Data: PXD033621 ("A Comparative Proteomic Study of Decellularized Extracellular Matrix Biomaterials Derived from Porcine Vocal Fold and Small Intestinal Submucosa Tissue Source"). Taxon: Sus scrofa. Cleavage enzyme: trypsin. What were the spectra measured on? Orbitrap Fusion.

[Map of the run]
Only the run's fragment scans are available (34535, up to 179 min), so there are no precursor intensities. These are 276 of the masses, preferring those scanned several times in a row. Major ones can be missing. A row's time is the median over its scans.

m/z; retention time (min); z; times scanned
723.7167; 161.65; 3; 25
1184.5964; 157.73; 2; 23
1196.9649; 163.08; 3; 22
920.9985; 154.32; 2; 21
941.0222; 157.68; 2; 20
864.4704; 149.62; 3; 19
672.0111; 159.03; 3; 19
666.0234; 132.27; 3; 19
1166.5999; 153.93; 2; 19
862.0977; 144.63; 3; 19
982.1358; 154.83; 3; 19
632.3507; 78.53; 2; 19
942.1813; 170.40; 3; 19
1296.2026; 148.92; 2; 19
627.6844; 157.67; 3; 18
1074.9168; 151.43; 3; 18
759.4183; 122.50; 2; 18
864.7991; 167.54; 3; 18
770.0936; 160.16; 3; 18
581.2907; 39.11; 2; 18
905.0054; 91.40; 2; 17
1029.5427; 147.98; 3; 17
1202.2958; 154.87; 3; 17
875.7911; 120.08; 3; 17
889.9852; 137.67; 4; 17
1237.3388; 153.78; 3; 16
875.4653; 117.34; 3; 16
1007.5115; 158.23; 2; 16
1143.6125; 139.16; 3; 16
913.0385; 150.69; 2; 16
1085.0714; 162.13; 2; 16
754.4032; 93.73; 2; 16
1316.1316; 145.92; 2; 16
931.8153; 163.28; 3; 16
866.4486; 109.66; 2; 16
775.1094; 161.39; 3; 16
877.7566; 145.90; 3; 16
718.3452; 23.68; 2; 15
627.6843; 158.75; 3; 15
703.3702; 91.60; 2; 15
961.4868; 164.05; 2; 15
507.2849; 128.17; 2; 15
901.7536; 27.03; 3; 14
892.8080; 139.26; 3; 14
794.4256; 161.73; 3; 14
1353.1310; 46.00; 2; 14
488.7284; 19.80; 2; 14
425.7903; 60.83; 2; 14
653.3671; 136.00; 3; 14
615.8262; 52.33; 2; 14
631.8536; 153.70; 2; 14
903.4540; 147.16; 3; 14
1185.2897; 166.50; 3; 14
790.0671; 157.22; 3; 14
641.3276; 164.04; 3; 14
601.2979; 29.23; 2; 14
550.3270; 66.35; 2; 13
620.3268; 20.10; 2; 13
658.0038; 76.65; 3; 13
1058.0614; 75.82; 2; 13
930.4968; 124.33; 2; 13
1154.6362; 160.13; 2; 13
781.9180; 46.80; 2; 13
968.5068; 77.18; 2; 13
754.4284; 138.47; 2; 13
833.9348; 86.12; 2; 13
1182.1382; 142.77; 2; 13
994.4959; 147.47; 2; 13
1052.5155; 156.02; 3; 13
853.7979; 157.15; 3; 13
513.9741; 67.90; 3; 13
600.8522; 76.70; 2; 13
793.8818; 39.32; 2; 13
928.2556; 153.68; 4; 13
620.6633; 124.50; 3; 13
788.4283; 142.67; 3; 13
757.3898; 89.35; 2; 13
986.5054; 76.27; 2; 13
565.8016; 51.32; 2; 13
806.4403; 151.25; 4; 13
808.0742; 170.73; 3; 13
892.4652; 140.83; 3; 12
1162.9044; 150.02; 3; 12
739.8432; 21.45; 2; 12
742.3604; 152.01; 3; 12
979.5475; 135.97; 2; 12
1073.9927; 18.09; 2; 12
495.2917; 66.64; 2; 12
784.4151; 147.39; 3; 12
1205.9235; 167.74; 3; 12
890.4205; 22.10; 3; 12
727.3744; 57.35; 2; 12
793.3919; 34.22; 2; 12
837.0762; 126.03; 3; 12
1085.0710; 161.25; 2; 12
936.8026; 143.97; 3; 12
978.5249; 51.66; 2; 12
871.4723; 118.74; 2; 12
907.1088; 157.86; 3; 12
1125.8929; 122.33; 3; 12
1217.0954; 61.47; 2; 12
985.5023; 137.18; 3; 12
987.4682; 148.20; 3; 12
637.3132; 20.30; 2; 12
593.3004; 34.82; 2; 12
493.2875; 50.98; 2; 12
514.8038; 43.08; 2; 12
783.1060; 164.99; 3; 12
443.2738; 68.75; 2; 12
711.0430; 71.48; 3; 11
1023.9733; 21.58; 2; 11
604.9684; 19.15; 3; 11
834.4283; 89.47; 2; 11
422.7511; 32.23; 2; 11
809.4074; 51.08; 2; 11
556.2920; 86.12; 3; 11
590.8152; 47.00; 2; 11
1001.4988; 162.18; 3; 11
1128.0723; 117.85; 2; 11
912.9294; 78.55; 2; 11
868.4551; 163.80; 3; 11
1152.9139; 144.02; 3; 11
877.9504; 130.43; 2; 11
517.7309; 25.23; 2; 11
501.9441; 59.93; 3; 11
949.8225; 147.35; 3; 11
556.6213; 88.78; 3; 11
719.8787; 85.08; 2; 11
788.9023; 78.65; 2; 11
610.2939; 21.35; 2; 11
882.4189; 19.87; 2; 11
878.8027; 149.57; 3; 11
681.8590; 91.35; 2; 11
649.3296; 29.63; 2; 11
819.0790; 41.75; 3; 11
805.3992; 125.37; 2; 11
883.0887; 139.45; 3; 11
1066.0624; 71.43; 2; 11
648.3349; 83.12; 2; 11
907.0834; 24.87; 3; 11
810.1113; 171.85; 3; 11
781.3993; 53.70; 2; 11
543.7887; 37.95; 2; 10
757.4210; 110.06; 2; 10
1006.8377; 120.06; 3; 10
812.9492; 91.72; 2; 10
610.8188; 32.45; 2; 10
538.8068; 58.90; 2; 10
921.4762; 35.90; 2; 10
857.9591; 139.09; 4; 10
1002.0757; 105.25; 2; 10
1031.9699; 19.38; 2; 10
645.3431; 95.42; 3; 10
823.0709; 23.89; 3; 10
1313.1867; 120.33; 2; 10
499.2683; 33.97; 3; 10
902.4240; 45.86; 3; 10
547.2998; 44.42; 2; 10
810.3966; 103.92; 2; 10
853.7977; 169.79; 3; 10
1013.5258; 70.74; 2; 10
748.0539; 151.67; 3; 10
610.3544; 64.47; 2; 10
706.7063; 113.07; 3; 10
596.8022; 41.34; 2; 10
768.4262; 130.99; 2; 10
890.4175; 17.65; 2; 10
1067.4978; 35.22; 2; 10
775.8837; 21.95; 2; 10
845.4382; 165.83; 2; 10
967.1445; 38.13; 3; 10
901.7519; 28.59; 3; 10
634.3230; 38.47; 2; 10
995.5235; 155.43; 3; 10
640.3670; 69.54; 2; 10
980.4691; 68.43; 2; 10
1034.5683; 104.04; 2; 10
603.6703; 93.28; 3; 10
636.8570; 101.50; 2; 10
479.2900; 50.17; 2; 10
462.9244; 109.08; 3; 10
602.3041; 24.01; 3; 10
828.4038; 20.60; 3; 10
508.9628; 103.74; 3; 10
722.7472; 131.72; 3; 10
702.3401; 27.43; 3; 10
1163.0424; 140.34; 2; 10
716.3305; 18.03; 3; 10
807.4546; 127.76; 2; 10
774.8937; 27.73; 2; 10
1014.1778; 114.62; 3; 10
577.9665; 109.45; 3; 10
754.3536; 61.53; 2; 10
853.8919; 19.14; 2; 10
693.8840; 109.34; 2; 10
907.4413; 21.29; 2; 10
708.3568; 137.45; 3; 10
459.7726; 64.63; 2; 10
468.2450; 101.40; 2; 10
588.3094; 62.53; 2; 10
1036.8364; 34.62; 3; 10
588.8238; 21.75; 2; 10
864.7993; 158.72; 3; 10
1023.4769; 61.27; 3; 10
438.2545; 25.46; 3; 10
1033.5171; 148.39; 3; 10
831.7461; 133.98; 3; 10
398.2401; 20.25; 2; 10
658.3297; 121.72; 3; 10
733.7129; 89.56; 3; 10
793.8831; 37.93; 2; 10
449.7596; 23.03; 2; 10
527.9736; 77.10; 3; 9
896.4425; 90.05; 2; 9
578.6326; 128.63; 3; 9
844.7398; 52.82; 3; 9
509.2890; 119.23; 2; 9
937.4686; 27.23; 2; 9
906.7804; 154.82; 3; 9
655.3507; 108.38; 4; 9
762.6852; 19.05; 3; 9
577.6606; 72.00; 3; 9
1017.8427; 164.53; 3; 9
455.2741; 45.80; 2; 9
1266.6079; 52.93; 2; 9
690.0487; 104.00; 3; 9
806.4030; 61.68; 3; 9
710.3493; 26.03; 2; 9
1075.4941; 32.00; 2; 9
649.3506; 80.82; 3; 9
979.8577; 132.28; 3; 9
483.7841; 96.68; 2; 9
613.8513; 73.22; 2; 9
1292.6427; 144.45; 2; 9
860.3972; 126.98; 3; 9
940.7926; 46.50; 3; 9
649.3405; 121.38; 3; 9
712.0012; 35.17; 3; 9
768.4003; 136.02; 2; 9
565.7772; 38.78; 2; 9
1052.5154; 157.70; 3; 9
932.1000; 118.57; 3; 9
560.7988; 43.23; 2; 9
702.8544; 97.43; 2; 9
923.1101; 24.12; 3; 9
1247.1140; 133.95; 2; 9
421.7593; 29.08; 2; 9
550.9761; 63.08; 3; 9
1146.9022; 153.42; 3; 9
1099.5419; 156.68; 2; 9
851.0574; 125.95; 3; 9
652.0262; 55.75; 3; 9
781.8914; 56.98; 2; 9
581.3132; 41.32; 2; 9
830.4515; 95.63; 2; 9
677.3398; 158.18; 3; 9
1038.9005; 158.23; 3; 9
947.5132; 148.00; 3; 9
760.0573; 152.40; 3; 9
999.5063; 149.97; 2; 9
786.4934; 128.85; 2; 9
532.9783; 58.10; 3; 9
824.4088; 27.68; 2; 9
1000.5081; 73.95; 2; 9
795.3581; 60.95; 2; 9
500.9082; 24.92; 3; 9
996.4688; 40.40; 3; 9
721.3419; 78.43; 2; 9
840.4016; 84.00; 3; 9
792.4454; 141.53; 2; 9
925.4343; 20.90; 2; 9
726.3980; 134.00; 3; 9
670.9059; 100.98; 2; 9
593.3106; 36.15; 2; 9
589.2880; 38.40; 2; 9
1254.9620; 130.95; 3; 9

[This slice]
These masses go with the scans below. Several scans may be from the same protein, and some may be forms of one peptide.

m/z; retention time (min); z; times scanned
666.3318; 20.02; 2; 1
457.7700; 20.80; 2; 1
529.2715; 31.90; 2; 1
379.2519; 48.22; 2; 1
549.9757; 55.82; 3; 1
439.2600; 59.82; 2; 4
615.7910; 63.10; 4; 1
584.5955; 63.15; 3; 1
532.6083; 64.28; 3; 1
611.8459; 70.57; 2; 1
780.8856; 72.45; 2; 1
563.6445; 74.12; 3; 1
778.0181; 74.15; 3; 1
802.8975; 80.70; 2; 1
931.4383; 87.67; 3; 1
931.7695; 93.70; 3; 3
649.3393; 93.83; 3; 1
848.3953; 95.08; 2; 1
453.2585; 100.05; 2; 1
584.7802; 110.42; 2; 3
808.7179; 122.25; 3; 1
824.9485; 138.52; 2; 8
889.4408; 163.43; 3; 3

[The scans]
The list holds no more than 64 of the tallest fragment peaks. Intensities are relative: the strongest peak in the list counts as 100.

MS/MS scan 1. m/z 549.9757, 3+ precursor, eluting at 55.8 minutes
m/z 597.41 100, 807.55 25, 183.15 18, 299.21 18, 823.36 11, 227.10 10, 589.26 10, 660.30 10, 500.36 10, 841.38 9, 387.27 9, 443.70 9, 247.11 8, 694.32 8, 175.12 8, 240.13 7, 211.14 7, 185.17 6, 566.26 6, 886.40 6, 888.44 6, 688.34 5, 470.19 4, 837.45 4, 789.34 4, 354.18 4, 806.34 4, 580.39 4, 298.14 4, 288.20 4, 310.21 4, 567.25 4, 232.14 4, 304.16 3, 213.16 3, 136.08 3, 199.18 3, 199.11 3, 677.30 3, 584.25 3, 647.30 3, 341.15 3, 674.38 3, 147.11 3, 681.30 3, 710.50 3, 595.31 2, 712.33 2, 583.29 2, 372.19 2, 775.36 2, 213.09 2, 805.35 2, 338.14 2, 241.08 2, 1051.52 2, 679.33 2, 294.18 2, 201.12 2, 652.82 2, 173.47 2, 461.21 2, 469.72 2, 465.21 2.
Candidate peptides:
1. EKNPDQEPIPLVLR [99%]
What each peak is: {"y1": 175.12, "y2": 288.20, "y3": 387.27, "y4": 500.36, "y5": 597.41, "y5++": 299.21, "y6": 710.50, "y7": 807.55, "b3": 372.19, "b6": 712.33, "b7": 841.38, "b8++": 469.72, "b9": 1051.52, "y5-NH3": 580.39, "b2-H2O": 240.13, "b3-H2O": 354.18, "b5-H2O": 566.26, "b5-NH3": 567.25, "b6-H2O": 694.32, "b7-H2O": 823.36, "internal-PI-CO": 183.15, "internal-LV-CO": 185.17, "internal-EP-CO": 199.11, "internal-PI": 211.14, "internal-PD": 213.09, "internal-LV": 213.16, "internal-EP": 227.10, "internal-PLV": 310.21, "internal-PDQ": 341.15, "internal-PDQE": 470.19}

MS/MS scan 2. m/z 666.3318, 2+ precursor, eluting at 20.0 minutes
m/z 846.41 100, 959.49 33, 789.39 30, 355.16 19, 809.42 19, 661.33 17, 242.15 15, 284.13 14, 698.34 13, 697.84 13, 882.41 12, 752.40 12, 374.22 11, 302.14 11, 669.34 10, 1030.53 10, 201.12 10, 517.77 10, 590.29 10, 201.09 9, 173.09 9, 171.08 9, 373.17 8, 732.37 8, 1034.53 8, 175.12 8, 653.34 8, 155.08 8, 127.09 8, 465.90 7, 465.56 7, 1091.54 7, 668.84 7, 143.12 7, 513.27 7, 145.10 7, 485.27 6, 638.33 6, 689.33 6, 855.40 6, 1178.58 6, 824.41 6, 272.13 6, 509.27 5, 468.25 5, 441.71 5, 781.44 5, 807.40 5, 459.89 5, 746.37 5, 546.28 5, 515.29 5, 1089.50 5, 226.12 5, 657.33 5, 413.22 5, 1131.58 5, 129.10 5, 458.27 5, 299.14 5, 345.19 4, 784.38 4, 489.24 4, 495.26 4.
Candidate peptides:
1. AETALGGAATDAQR [99%]
What each peak is: {"y1": 175.12, "y3": 374.22, "y4": 489.24, "y5": 590.29, "y6": 661.33, "y7": 732.37, "y8": 789.39, "y9": 846.41, "y10": 959.49, "y11": 1030.53, "y12": 1131.58, "b2": 201.09, "b3": 302.14, "b4": 373.17, "b3-H2O": 284.13, "b4-H2O": 355.16, "b5-H2O": 468.25, "a2": 173.09, "precursor-H2O++": 657.33, "internal-ALG": 242.15}

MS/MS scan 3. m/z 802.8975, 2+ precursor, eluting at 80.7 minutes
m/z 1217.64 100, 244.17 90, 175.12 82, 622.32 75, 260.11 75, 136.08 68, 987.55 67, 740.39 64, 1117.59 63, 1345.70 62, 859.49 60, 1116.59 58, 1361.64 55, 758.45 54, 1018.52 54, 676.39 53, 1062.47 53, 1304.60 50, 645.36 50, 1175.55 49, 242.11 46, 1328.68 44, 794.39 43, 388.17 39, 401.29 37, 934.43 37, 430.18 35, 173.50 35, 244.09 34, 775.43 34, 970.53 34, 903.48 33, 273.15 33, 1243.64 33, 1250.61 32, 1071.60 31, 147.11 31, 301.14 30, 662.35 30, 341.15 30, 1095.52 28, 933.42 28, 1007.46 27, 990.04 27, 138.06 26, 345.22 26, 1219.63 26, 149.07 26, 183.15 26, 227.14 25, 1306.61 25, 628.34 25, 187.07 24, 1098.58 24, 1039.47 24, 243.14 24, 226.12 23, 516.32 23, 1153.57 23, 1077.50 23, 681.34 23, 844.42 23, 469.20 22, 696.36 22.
Candidate peptides:
1. MQQTEQTLEDILR [99%]
What each peak is: {"y1": 175.12, "y3": 401.29, "y4": 516.32, "y5": 645.36, "y6": 758.45, "y7": 859.49, "y8": 987.55, "y9": 1116.59, "y10": 1217.64, "y11": 1345.70, "b2": 260.11, "b3": 388.17, "y8-NH3": 970.53, "y9-H2O": 1098.58, "y11-NH3": 1328.68, "precursor-NH3++": 794.39, "y9 13C": 1117.59}

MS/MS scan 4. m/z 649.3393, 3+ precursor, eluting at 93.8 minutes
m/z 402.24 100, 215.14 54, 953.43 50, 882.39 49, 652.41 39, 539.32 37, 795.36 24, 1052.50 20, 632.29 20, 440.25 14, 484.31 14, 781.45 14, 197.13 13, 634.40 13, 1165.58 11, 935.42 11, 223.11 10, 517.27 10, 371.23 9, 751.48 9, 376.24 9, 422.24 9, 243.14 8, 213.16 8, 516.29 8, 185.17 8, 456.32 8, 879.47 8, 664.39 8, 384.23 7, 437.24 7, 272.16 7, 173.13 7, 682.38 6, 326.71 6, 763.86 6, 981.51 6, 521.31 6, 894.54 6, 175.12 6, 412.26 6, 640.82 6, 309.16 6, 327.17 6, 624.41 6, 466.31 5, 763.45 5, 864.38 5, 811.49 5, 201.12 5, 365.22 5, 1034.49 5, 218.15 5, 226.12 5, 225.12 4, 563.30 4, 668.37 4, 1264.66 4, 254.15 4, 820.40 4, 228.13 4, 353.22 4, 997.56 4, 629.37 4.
Candidate peptides:
1. EIPAGTLVLVASYDDPGTK [99%]
What each peak is: {"y4": 402.24, "y5": 517.27, "y6": 632.29, "y7": 795.36, "y8": 882.39, "y9": 953.43, "y10": 1052.50, "y11": 1165.58, "y12": 1264.66, "b2": 243.14, "b7": 682.38, "b8": 781.45, "b9": 894.54, "y4-H2O": 384.23, "y8-H2O": 864.38, "y9-H2O": 935.42, "y10-H2O": 1034.49, "b2-H2O": 225.12, "a2": 215.14, "internal-LV-CO": 185.17, "internal-LV": 213.16, "internal-PAG": 226.12, "internal-GTL-H2O": 254.15, "internal-GTL": 272.16, "internal-PAGT": 327.17, "internal-GTLV": 371.23, "internal-PAGTL": 440.25, "internal-PAGTLV": 539.32}

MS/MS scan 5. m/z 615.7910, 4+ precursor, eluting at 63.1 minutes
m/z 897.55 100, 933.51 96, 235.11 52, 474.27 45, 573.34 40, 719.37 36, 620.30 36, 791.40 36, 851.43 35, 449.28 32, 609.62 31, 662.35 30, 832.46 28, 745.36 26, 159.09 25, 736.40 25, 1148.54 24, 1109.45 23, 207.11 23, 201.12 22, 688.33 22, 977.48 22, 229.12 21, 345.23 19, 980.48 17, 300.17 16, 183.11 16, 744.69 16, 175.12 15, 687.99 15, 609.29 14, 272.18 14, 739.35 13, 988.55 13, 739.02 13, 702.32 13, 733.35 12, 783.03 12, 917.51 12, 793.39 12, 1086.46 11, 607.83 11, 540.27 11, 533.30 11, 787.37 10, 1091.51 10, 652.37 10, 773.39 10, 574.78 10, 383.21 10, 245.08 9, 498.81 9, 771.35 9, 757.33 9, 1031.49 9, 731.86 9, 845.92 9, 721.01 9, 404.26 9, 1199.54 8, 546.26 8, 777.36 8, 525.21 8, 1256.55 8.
Candidate peptides:
1. LDEFEHVQSNLGNWEEETRK [99%]
What each peak is: {"y3": 404.26, "y4": 533.30, "y5": 662.35, "y6": 791.40, "y7": 977.48, "y8": 1091.51, "y8++": 546.26, "y9": 1148.54, "y9++": 574.78, "y11++": 688.33, "y12++": 731.86, "y18+++": 744.69, "y19+++": 783.03, "b2": 229.12, "b6": 771.35, "b10": 1199.54, "y6-H2O": 773.39, "y13-NH3++": 787.37, "b13-H2O++": 733.35, "a2": 201.12, "Imm-W": 159.09}

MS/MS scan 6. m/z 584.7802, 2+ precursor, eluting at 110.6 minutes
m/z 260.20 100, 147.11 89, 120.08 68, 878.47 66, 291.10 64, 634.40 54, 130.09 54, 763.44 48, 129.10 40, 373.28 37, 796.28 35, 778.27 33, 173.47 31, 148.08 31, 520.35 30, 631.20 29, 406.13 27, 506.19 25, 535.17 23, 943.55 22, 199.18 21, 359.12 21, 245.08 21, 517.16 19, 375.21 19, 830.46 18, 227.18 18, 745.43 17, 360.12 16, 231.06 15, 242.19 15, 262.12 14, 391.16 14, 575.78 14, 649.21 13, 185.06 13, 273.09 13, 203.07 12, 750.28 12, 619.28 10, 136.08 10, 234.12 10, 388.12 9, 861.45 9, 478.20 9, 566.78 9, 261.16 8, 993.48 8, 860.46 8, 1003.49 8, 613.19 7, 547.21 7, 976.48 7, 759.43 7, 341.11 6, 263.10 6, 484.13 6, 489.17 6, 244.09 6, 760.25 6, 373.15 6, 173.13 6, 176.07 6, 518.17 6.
Candidate peptides:
1. (+27.99)-FDDENFILK [90%]
What each peak is: {"y1": 147.11, "y2": 260.20, "y3": 373.28, "y4": 520.35, "y5": 634.40, "y6": 763.44, "y7": 878.47, "b1": 176.07, "b2": 291.10, "b3": 406.13, "b4": 535.17, "b5": 649.21, "b6": 796.28, "y1-H2O": 129.10, "y1-NH3": 130.09, "y2-H2O": 242.19, "y6-H2O": 745.43, "y7-H2O": 860.46, "b2-H2O": 273.09, "b3-H2O": 388.12, "b4-H2O": 517.16, "b5-H2O": 631.20, "b6-H2O": 778.27, "a1": 148.08, "a2": 263.10, "precursor-H2O++": 575.78, "internal-IL-CO": 199.18, "internal-DD-CO": 203.07, "internal-IL": 227.18, "internal-DD": 231.06, "internal-NF-CO": 234.12, "internal-EN": 244.09, "internal-DE": 245.08, "internal-FI": 261.16, "internal-NF": 262.12, "internal-DEN-H2O": 341.11, "internal-DEN": 359.12, "internal-NFI": 375.21, "internal-ENF": 391.16, "internal-DENF": 506.19, "Imm-F": 120.08}

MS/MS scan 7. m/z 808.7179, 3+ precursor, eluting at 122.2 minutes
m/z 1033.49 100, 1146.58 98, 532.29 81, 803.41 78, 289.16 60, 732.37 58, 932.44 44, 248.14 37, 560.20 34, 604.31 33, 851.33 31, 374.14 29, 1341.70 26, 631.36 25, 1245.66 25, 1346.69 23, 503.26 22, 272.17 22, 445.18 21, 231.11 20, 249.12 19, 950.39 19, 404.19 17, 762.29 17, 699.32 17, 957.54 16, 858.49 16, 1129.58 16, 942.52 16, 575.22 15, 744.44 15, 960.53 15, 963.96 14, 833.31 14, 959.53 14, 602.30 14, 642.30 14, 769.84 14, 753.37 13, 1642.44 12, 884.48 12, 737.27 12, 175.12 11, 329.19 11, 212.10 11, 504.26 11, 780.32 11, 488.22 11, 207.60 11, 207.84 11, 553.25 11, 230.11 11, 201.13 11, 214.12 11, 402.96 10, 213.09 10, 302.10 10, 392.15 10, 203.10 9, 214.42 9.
Candidate peptides:
1. EFDADMAAVQTVITEAQTVDNR [99%]
What each peak is: {"y1": 175.12, "y2": 289.16, "y3": 404.19, "y4": 503.26, "y5": 604.31, "y6": 732.37, "y7": 803.41, "y8": 932.44, "y9": 1033.49, "y10": 1146.58, "y11": 1245.66, "y12": 1346.69, "b3": 392.15, "b8": 851.33, "b9": 950.39, "b3-H2O": 374.14, "b4-H2O": 445.18, "b5-H2O": 560.20, "b7-H2O": 762.29, "b8-H2O": 833.31, "a2": 249.12, "internal-TV": 201.13, "internal-QT-H2O": 212.10, "internal-QT": 230.11, "internal-DAD": 302.10, "internal-VQT": 329.19}

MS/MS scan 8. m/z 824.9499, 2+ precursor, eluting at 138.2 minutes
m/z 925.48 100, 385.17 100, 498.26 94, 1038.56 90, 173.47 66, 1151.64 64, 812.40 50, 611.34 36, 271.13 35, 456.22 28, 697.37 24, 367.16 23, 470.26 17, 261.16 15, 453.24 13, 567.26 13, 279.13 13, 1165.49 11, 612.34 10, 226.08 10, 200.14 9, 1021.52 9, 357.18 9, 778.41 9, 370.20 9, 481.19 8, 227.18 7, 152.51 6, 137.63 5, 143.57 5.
Candidate peptides:
1. RDPKEWIPRPPEK picked at isotope +1 [60%]
What each peak is: {"y4": 470.26, "b6": 812.40, "b7": 925.48, "y4-NH3": 453.24}

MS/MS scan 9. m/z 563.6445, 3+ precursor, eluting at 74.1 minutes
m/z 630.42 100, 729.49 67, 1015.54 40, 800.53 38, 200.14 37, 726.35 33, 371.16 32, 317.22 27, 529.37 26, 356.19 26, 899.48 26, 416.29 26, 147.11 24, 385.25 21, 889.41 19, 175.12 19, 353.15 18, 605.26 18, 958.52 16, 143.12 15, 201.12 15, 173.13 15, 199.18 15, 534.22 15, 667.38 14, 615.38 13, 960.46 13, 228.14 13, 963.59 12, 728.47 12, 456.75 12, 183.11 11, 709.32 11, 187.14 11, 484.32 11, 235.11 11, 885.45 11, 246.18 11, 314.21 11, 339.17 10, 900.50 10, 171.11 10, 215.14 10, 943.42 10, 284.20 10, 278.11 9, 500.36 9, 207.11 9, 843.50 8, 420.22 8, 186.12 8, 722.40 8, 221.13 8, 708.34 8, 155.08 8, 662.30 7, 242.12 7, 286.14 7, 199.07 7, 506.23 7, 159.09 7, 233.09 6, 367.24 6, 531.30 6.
Candidate peptides:
1. NLQPGSEYAVTLVAVK [99%]
What each peak is: {"y1": 147.11, "y2": 246.18, "y3": 317.22, "y4": 416.29, "y5": 529.37, "y6": 630.42, "y7": 729.49, "y8": 800.53, "y9": 963.59, "y13++": 667.38, "b2": 228.14, "b3": 356.19, "b7": 726.35, "b8": 889.41, "b9": 960.46, "y14-H2O++": 722.40, "b3-NH3": 339.17, "b7-H2O": 708.34, "b7-NH3": 709.32, "b9-NH3": 943.42, "a2": 200.14, "internal-AV-CO": 143.12, "internal-PG": 155.08, "internal-AV": 171.11, "internal-VT-CO": 173.13, "internal-VT-H2O": 183.11, "internal-TL-CO": 187.14, "internal-VT": 201.12, "internal-YA-CO": 207.11, "internal-TL": 215.14, "internal-YA": 235.11, "internal-PGS": 242.12, "internal-LVA": 284.20, "internal-VTL": 314.21, "internal-PGSE": 371.16, "internal-AVTL": 385.25, "internal-PGSEY": 534.22, "internal-PGSEYA": 605.26}

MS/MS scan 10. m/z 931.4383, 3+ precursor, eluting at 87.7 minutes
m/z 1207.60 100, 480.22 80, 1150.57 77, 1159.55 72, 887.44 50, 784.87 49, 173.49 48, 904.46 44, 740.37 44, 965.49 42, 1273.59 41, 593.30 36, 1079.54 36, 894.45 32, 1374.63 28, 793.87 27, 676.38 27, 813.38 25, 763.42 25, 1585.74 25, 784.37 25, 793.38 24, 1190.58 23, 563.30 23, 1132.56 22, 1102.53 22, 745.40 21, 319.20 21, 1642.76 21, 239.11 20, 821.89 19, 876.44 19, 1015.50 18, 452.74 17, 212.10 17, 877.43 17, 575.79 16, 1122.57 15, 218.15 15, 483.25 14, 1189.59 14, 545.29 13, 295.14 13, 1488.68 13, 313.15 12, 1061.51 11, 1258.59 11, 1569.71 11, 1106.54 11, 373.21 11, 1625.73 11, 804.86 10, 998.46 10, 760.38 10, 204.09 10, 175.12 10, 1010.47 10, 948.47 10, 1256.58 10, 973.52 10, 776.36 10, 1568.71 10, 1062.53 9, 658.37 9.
Candidate peptides:
1. HTGPGILSMANAGPNTNGSQFFIC(+58.01)TAK [99%]
What each peak is: {"y2": 218.15, "y3": 319.20, "y4": 480.22, "y5": 593.30, "y6": 740.37, "y7": 887.44, "y8": 1015.50, "y9": 1102.53, "y10": 1159.55, "y11": 1273.59, "y12": 1374.63, "y13": 1488.68, "y14": 1585.74, "y14++": 793.38, "y15": 1642.76, "y15++": 821.89, "b2": 239.11, "b6": 563.30, "b7": 676.38, "b8": 763.42, "b9": 894.45, "b10": 965.49, "b10++": 483.25, "b11": 1079.54, "b12": 1150.57, "b12++": 575.79, "b13": 1207.60, "b16++": 760.38, "y8-NH3": 998.46, "y11-NH3": 1256.58, "y14-NH3": 1568.71, "y14-H2O++": 784.37, "y14-NH3++": 784.87, "y15-NH3": 1625.73, "y15-NH3++": 813.38, "b6-H2O": 545.29, "b7-H2O": 658.37, "b8-H2O": 745.40, "b8-H2O++": 373.21, "b9-H2O": 876.44, "b11-H2O": 1061.51, "b12-H2O": 1132.56, "b13-H2O": 1189.59, "b13-NH3": 1190.58, "internal-PN": 212.10, "internal-PNT-H2O": 295.14, "internal-PNT": 313.15, "y14++ 13C": 793.87, "y14-NH3 13C": 1569.71}

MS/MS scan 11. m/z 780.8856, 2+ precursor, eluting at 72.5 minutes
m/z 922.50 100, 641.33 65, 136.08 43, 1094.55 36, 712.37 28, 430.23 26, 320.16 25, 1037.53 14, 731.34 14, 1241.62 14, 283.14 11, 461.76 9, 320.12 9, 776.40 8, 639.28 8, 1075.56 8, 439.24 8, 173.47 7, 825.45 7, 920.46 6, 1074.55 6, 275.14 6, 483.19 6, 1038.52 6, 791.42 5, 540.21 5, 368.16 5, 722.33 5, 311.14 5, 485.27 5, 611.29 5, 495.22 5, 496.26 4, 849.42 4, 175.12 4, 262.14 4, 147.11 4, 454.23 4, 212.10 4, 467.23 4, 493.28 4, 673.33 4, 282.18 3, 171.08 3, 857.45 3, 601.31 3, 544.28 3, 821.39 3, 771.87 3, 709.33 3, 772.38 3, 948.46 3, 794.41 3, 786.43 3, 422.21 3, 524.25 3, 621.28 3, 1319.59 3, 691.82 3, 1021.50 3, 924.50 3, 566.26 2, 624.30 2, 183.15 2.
Candidate peptides:
1. VGYFGDPLAPNPADK [99%]
What each peak is: {"y1": 147.11, "y2": 262.14, "y4": 430.23, "y5": 544.28, "y6": 641.33, "y7": 712.37, "y8": 825.45, "y9": 922.50, "y9++": 461.76, "y10": 1037.53, "y11": 1094.55, "y12": 1241.62, "b3": 320.16, "b4": 467.23, "b5": 524.25, "b6": 639.28, "b8": 849.42, "b9": 920.46, "y6-NH3": 624.30, "b6-H2O": 621.28, "a4": 439.24, "a5": 496.26, "a6": 611.29, "precursor-NH3++": 772.38, "internal-PN": 212.10, "internal-PLA": 282.18, "internal-APN": 283.14, "internal-YF": 311.14, "internal-FGD": 320.12, "internal-GYF": 368.16, "internal-YFGD": 483.19, "internal-PLAPN": 493.28, "internal-PNPAD": 495.22, "Imm-Y": 136.08}

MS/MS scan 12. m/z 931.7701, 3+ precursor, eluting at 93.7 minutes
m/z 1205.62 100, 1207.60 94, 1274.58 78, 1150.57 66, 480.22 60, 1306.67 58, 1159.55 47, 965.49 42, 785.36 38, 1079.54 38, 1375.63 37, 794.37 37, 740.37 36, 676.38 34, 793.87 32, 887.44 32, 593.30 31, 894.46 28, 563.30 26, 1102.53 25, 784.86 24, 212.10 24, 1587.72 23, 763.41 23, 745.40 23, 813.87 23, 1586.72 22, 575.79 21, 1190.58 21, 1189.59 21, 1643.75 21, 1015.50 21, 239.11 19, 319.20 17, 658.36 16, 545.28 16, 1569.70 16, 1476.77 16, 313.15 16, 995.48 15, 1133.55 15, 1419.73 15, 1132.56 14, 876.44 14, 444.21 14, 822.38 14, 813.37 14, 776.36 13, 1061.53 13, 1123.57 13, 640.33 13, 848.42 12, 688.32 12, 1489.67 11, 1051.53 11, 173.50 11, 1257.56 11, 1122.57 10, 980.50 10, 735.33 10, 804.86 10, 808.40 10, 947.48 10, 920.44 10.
Relative to scan 10, the neutral mass is about 1.00 Da heavier. Shared peaks include that scan's y3, y4, y5, y6, y7, y8, y9 and y10. Moved by the same mass, divided by the ion's charge: scan 10's y11 to 1274.58, y12 to 1375.63, y13 to 1489.67, y14 to 1586.72, y14++ to 793.87.
Candidate peptides:
1. HTGPGILSMANAGPNTN(+0.98)GSQFFIC(+58.01)TAK [99%]
What each peak is: {"y3": 319.20, "y4": 480.22, "y5": 593.30, "y6": 740.37, "y7": 887.44, "y8": 1015.50, "y9": 1102.53, "y10": 1159.55, "y11": 1274.58, "y12": 1375.63, "y12++": 688.32, "y13": 1489.67, "y14": 1586.72, "y14++": 793.87, "y15": 1643.75, "y15++": 822.38, "b2": 239.11, "b6": 563.30, "b7": 676.38, "b8": 763.41, "b9": 894.46, "b10": 965.49, "b11": 1079.54, "b12": 1150.57, "b12++": 575.79, "b13": 1207.60, "y11-NH3": 1257.56, "y14-NH3": 1569.70, "y14-H2O++": 784.86, "y15-H2O++": 813.37, "y15-NH3++": 813.87, "b8-H2O": 745.40, "b9-H2O": 876.44, "b10-H2O": 947.48, "b11-H2O": 1061.53, "b12-H2O": 1132.56, "b12-NH3": 1133.55, "b13-H2O": 1189.59, "b13-NH3": 1190.58, "internal-PN": 212.10, "internal-PNT": 313.15, "y14-H2O++ 13C": 785.36, "y14++ 13C": 794.37, "y14 13C": 1587.72}

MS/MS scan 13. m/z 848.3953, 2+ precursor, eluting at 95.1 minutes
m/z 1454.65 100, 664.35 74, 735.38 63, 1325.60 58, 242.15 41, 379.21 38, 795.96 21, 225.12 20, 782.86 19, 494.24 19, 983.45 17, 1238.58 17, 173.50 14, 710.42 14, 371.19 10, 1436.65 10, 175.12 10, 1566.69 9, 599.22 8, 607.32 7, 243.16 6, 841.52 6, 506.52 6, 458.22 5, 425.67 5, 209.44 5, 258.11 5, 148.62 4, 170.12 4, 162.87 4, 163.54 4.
Candidate peptides:
1. LQESSC(+58.01)THLLGFM(+15.99)R [90%]
What each peak is: {"y1": 175.12, "y10": 1238.58, "y11": 1325.60, "y12": 1454.65, "b2": 242.15, "b3": 371.19, "y6-NH3": 735.38, "y13-H2O++": 782.86, "b2-NH3": 225.12, "internal-QE": 258.11}

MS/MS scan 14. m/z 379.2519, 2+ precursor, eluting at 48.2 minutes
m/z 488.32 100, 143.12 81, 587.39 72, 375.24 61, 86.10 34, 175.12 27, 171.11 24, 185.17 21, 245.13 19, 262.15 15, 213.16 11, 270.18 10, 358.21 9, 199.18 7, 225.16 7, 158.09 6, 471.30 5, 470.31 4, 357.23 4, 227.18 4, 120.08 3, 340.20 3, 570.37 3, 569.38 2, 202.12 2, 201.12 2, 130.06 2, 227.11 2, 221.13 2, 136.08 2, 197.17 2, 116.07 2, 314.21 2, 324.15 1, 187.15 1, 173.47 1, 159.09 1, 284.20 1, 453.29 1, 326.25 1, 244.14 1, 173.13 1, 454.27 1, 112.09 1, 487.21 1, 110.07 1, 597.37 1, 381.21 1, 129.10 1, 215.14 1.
Candidate peptides:
1. GLVLLSR [99%]
What each peak is: {"y1": 175.12, "y2": 262.15, "y3": 375.24, "y4": 488.32, "y5": 587.39, "b2": 171.11, "b3": 270.18, "y1-NH3": 158.09, "y2-H2O": 244.14, "y2-NH3": 245.13, "y3-H2O": 357.23, "y3-NH3": 358.21, "y4-H2O": 470.31, "y4-NH3": 471.30, "y5-H2O": 569.38, "y5-NH3": 570.37, "a2": 143.12, "internal-LS-CO": 173.13, "internal-LV-CO": 185.17, "internal-LL-CO": 199.18, "internal-LS": 201.12, "internal-LV": 213.16, "internal-LL": 227.18, "internal-LLS": 314.21, "internal-LVL": 326.25, "Imm-L/I": 86.10, "Imm-R-NH3": 112.09}

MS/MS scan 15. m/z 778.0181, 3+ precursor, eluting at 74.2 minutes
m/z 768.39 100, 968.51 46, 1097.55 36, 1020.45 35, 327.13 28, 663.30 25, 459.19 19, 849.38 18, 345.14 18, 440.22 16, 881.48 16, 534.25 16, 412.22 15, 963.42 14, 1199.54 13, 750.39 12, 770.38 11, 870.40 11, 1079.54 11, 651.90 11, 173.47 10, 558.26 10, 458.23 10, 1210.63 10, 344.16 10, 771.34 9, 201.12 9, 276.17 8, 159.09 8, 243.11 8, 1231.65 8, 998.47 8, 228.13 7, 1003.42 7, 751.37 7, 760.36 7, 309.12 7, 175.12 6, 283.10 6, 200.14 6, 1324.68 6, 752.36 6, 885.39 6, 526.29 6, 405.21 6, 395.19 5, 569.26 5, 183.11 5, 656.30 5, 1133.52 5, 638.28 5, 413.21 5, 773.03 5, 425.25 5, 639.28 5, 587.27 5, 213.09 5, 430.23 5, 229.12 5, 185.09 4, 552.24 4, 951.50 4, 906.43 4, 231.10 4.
Against scan 5, this peptide measures about 128.10 Da lighter. Shared peaks include that scan's b2, b6 and b10. Shifted by that mass: scan 5's y3 to 276.17 (y2 here), y5 to 534.25 (y4 here), y6 to 663.30 (y5 here), y7 to 849.38 (y6 here), y8 to 963.42 (y7 here).
Candidate peptides:
1. LDEFEHVQSNLGNWEEETR [99%]
What each peak is: {"y1": 175.12, "y2": 276.17, "y3": 405.21, "y4": 534.25, "y5": 663.30, "y6": 849.38, "y7": 963.42, "y8": 1020.45, "y9": 1133.52, "b2": 229.12, "b6": 771.34, "b7": 870.40, "b8": 998.47, "b10": 1199.54, "y8-NH3": 1003.42, "y9-H2O++": 558.26, "a2": 201.12, "Imm-W": 159.09}

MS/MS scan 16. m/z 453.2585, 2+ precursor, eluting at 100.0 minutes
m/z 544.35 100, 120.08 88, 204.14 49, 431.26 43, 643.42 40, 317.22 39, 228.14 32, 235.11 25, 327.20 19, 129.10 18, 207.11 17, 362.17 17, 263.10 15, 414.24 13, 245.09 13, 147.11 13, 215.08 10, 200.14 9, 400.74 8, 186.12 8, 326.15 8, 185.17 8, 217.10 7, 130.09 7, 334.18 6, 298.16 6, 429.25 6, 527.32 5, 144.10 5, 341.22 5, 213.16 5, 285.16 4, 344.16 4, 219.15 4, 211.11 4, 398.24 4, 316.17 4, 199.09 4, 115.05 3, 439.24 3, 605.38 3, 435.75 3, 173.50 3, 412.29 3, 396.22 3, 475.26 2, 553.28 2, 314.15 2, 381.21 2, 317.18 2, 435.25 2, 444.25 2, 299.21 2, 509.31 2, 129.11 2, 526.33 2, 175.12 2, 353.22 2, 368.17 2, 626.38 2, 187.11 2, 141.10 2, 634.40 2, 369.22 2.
Candidate peptides:
1. (+27.99)-SFVLNLGK [75%]
2. S(+27.99)FVLNLGK [15%]
The site of the modification is ambiguous.
What each peak is, assuming the first: {"y1": 147.11, "y2": 204.14, "y3": 317.22, "y4": 431.26, "y5": 544.35, "y6": 643.42, "b2": 263.10, "b3": 362.17, "b4": 475.26, "y1-H2O": 129.10, "y1-NH3": 130.09, "y2-H2O": 186.12, "y2-NH3": 187.11, "y3-H2O": 299.21, "y4-NH3": 414.24, "y5-NH3": 527.32, "y6-NH3": 626.38, "b2-H2O": 245.09, "b3-H2O": 344.16, "a2": 235.11, "a3": 334.18, "precursor-H2O++": 444.25, "internal-VL-CO": 185.17, "internal-LN-CO": 200.14, "internal-VL": 213.16, "internal-LN": 228.14, "internal-NLG": 285.16, "internal-VLN": 327.20, "internal-LNL": 341.22, "internal-LNLG": 398.24, "Imm-F": 120.08}

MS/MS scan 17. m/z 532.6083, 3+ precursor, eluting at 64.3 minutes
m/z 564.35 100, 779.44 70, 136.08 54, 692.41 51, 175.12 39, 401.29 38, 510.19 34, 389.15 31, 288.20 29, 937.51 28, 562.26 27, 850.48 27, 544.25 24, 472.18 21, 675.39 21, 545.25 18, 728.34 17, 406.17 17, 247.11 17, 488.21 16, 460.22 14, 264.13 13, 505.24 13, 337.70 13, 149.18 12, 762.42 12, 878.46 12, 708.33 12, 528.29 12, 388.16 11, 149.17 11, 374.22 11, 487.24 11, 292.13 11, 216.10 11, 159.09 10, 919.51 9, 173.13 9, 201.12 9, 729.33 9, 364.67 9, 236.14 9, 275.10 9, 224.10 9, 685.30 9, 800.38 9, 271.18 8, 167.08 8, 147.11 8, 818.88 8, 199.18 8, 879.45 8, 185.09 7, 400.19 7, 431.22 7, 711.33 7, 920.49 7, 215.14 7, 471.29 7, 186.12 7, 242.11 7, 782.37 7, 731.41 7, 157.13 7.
Candidate peptides:
1. QYNVGPSASQYLLR [99%]
What each peak is: {"y1": 175.12, "y2": 288.20, "y3": 401.29, "y4": 564.35, "y5": 692.41, "y6": 779.44, "y7": 850.48, "y8": 937.51, "b2": 292.13, "b3": 406.17, "b4": 505.24, "b5": 562.26, "y2-NH3": 271.18, "y5-NH3": 675.39, "y6-NH3": 762.42, "y8-H2O": 919.51, "y8-NH3": 920.49, "b2-NH3": 275.10, "b3-H2O": 388.16, "b3-NH3": 389.15, "b4-NH3": 488.21, "b5-H2O": 544.25, "b7-H2O": 728.34, "a2": 264.13, "internal-PS-H2O": 167.08, "internal-PS": 185.09, "internal-SQ": 216.10, "internal-GPS-H2O": 224.10, "internal-GPS": 242.11, "Imm-Y": 136.08}

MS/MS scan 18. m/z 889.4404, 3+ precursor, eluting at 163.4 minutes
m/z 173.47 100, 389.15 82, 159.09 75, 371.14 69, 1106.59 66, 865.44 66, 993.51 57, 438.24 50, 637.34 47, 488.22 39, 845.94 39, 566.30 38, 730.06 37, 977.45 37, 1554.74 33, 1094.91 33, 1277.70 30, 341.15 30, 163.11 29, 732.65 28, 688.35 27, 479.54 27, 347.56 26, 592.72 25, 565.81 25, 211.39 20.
Candidate peptides:
1. DSWVFGGIDPTSGAAVLQEVAQSFGK [90%]
What each peak is: {"y4": 438.24, "y5": 566.30, "y6": 637.34, "y8": 865.44, "y9": 993.51, "y10": 1106.59, "b3": 389.15, "b4": 488.22, "b9": 977.45, "b3-H2O": 371.14, "Imm-W": 159.09}

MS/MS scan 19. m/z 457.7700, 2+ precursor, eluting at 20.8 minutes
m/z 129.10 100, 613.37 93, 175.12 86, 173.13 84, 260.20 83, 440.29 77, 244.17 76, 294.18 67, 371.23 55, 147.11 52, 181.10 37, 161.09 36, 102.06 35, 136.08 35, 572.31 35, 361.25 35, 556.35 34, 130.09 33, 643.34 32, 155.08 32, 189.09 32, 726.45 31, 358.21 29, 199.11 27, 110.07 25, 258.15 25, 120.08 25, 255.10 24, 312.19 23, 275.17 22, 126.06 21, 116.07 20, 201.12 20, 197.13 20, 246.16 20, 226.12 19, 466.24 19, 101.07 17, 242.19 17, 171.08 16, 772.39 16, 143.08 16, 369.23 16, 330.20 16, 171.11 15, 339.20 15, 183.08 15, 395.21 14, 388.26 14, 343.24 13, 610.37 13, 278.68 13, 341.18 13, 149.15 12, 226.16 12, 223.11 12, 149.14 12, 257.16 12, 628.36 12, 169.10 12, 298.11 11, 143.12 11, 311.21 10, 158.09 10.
Candidate peptides:
1. TSIGPAIQK [99%]
What each peak is: {"y1": 147.11, "y2": 275.17, "y3": 388.26, "y5": 556.35, "y5++": 278.68, "y6": 613.37, "y7": 726.45, "b2": 189.09, "y1-H2O": 129.10, "y1-NH3": 130.09, "y2-H2O": 257.16, "y2-NH3": 258.15, "y3-NH3": 371.23, "b2-H2O": 171.08, "b4-H2O": 341.18, "a2": 161.09, "internal-GPA": 226.12, "internal-IGPA": 339.20, "Imm-Q": 101.07}

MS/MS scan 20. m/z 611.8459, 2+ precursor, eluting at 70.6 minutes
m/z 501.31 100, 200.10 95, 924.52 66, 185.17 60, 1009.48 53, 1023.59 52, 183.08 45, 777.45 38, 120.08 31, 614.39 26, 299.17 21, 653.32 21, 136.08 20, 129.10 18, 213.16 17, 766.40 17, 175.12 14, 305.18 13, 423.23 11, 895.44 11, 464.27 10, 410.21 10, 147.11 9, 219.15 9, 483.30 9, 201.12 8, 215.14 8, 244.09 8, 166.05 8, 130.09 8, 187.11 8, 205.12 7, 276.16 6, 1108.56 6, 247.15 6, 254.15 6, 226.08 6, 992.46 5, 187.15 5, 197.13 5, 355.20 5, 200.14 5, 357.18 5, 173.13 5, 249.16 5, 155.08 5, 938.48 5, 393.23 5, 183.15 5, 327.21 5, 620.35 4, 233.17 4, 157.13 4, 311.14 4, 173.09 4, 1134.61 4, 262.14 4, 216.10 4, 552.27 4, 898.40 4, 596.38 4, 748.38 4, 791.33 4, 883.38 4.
Candidate peptides:
1. AQVFYLPVGTK [99%]
What each peak is: {"y1": 147.11, "y3": 305.18, "y5": 501.31, "y6": 614.39, "y7": 777.45, "y8": 924.52, "y9": 1023.59, "b2": 200.10, "b3": 299.17, "y1-H2O": 129.10, "y1-NH3": 130.09, "y5-H2O": 483.30, "y6-H2O": 596.38, "b2-NH3": 183.08, "internal-PV": 197.13, "internal-VF-CO": 219.15, "internal-VF": 247.15, "internal-PVG": 254.15, "internal-FY": 311.14, "internal-PVGT": 355.20, "internal-VFY": 410.21, "Imm-F": 120.08, "Imm-Y": 136.08}

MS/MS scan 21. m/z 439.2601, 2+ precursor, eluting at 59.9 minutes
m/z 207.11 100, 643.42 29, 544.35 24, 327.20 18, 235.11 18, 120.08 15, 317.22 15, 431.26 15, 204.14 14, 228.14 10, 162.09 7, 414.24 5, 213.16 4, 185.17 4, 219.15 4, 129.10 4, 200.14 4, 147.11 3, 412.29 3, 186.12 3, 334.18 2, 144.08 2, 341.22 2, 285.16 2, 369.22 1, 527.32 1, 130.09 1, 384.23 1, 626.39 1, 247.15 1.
Candidate peptides:
1. SFVLNLGK [99%]
What each peak is: {"y1": 147.11, "y2": 204.14, "y3": 317.22, "y4": 431.26, "y5": 544.35, "y6": 643.42, "b2": 235.11, "b3": 334.18, "y1-H2O": 129.10, "y1-NH3": 130.09, "y2-H2O": 186.12, "y4-NH3": 414.24, "y5-NH3": 527.32, "y6-NH3": 626.39, "a2": 207.11, "internal-VL-CO": 185.17, "internal-LN-CO": 200.14, "internal-VL": 213.16, "internal-FV-CO": 219.15, "internal-LN": 228.14, "internal-FV": 247.15, "internal-NLG": 285.16, "internal-VLN": 327.20, "internal-LNL": 341.22, "Imm-F": 120.08}

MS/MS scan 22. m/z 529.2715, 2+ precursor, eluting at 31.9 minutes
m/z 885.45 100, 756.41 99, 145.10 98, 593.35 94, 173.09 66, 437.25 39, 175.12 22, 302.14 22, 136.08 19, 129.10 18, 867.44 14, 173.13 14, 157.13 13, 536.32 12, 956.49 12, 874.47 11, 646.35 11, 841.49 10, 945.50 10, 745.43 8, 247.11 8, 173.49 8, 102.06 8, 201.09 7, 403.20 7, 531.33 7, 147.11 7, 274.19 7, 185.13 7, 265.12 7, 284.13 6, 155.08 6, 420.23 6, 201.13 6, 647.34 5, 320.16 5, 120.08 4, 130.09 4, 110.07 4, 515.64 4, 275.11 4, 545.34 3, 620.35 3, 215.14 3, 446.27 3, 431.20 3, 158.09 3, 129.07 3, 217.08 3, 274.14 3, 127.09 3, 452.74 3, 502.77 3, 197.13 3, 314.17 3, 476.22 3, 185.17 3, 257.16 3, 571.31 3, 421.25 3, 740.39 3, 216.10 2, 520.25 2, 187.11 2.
Candidate peptides:
1. TAEYGVYVR [99%]
What each peak is: {"y1": 175.12, "y2": 274.19, "y3": 437.25, "y4": 536.32, "y5": 593.35, "y6": 756.41, "y7": 885.45, "y8": 956.49, "b2": 173.09, "b3": 302.14, "y1-NH3": 158.09, "y2-NH3": 257.16, "y3-NH3": 420.23, "y7-H2O": 867.44, "b2-H2O": 155.08, "b3-H2O": 284.13, "a2": 145.10, "a3": 274.14, "internal-AE": 201.09, "internal-YGV": 320.16, "Imm-E": 102.06, "Imm-Y": 136.08}
Likely interfering peptide: IAEVDASVVR, 2+, precursor 529.80. Ions: b2 185.13, b3 314.17, y5 531.33, y7 745.43, y8 874.47, y9 945.50

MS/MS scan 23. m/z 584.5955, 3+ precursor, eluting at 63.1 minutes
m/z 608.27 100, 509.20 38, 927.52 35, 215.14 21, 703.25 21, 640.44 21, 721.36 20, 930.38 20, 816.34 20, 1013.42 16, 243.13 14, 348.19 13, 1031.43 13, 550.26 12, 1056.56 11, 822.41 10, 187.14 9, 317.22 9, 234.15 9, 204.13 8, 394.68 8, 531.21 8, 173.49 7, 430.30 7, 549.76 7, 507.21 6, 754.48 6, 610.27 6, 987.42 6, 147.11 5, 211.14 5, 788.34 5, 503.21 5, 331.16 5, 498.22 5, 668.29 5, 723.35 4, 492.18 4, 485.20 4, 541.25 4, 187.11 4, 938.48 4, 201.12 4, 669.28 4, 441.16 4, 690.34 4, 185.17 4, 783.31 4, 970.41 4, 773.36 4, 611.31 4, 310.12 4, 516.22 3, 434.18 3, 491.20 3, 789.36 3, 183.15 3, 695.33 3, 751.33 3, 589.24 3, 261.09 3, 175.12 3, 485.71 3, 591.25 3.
Candidate peptides:
1. FDMHGDINTIVC(+58.01)NSK [99%]
What each peak is: {"y1": 147.11, "y2": 234.15, "y3": 348.19, "y4": 509.20, "y5": 608.27, "y6": 721.36, "y7": 822.41, "b4": 531.21, "b6": 703.25, "b7": 816.34, "b8": 930.38, "b9": 1031.43, "b9++": 516.22, "y3-NH3": 331.16, "y4-H2O": 491.20, "y4-NH3": 492.18, "y5-NH3": 591.25, "b9-H2O": 1013.42, "b9-H2O++": 507.21, "a4": 503.21, "a7": 788.34, "internal-TI-CO": 187.14, "internal-TI": 215.14, "internal-VC(+58.01)": 261.09, "internal-HGD": 310.12, "internal-DMHG": 441.16}

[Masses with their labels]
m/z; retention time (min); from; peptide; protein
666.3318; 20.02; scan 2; AETALGGAATDAQR; LAMC2
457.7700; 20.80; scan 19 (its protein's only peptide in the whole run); TSIGPAIQK; 5-demethoxyubiquinone hydroxylase, mitochondrial isoform 1 (A0A480KBF1) (rests on one peptide)
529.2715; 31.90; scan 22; TAEYGVYVR; HP
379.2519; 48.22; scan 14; GLVLLSR; Calnexin (A0A8D1Y884)
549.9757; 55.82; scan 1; EKNPDQEPIPLVLR; ARHGAP1
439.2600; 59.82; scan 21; SFVLNLGK; LGALS1
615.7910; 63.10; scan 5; LDEFEHVQSNLGNWEEETRK; LAMC2
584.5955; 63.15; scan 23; FDMHGDINTIVC(+58.01)NSK; LGALS1
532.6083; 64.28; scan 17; QYNVGPSASQYLLR; Fibronectin (A0A8D1YVG8)
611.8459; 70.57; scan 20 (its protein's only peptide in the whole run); AQVFYLPVGTK; L-type lectin-like domain-containing protein (A0A8D1KU14) (rests on one peptide)
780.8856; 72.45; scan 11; VGYFGDPLAPNPADK; LAMC2
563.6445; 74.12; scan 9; NLQPGSEYAVTLVAVK; Fibronectin (A0A8D1YVG8)
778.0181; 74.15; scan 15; LDEFEHVQSNLGNWEEETR; LAMC2
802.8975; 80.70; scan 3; MQQTEQTLEDILR; LAMC2
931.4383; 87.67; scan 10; HTGPGILSMANAGPNTNGSQFFIC(+58.01)TAK; PPIA
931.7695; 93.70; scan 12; HTGPGILSMANAGPNTN(+0.98)GSQFFIC(+58.01)TAK; PPIA
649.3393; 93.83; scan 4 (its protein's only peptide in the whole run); EIPAGTLVLVASYDDPGTK; FAM3D (rests on one peptide)
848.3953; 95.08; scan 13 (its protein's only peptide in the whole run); LQESSC(+58.01)THLLGFM(+15.99)R; RAD50-interacting protein 1 (A0A8D1RRT8) (rests on one peptide)
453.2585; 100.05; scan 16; (+27.99)-SFVLNLGK (site uncertain); LGALS1
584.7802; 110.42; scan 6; (+27.99)-FDDENFILK; PPIA
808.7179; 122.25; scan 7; EFDADMAAVQTVITEAQTVDNR; LAMC2
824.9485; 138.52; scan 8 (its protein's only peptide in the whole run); RDPKEWIPRPPEK picked at isotope +1 (uncertain); PAFAH1B1, if the peptide is right (rests on one peptide)
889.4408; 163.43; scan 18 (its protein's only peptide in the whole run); DSWVFGGIDPTSGAAVLQEVAQSFGK; NAALAD2 (rests on one peptide)

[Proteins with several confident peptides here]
- Scans 2, 3, 5, 7, 11 and 15: 6 peptides of Laminin subunit gamma-2 (LAMC2, A0A4X1TYB6). These scans cover residues 555-569, 654-666, 887-906, 991-1004 and 1064-1085 of its 1191 residues.
- Scans 6, 10 and 12: 2 peptides of Peptidyl-prolyl cis-trans isomerase A (PPIA, P62936). These scans cover residues 83-118 of its 164 residues.
- Scans 9 and 17: 2 peptides of Fibronectin (A0A8D1YVG8). These scans cover residues 1042-1071 of its 2339 residues.
- Scans 16, 21 and 23: 2 peptides of Galectin-1 (LGALS1, Q49I35). These scans cover residues 30-37 and 50-64 of its 135 residues.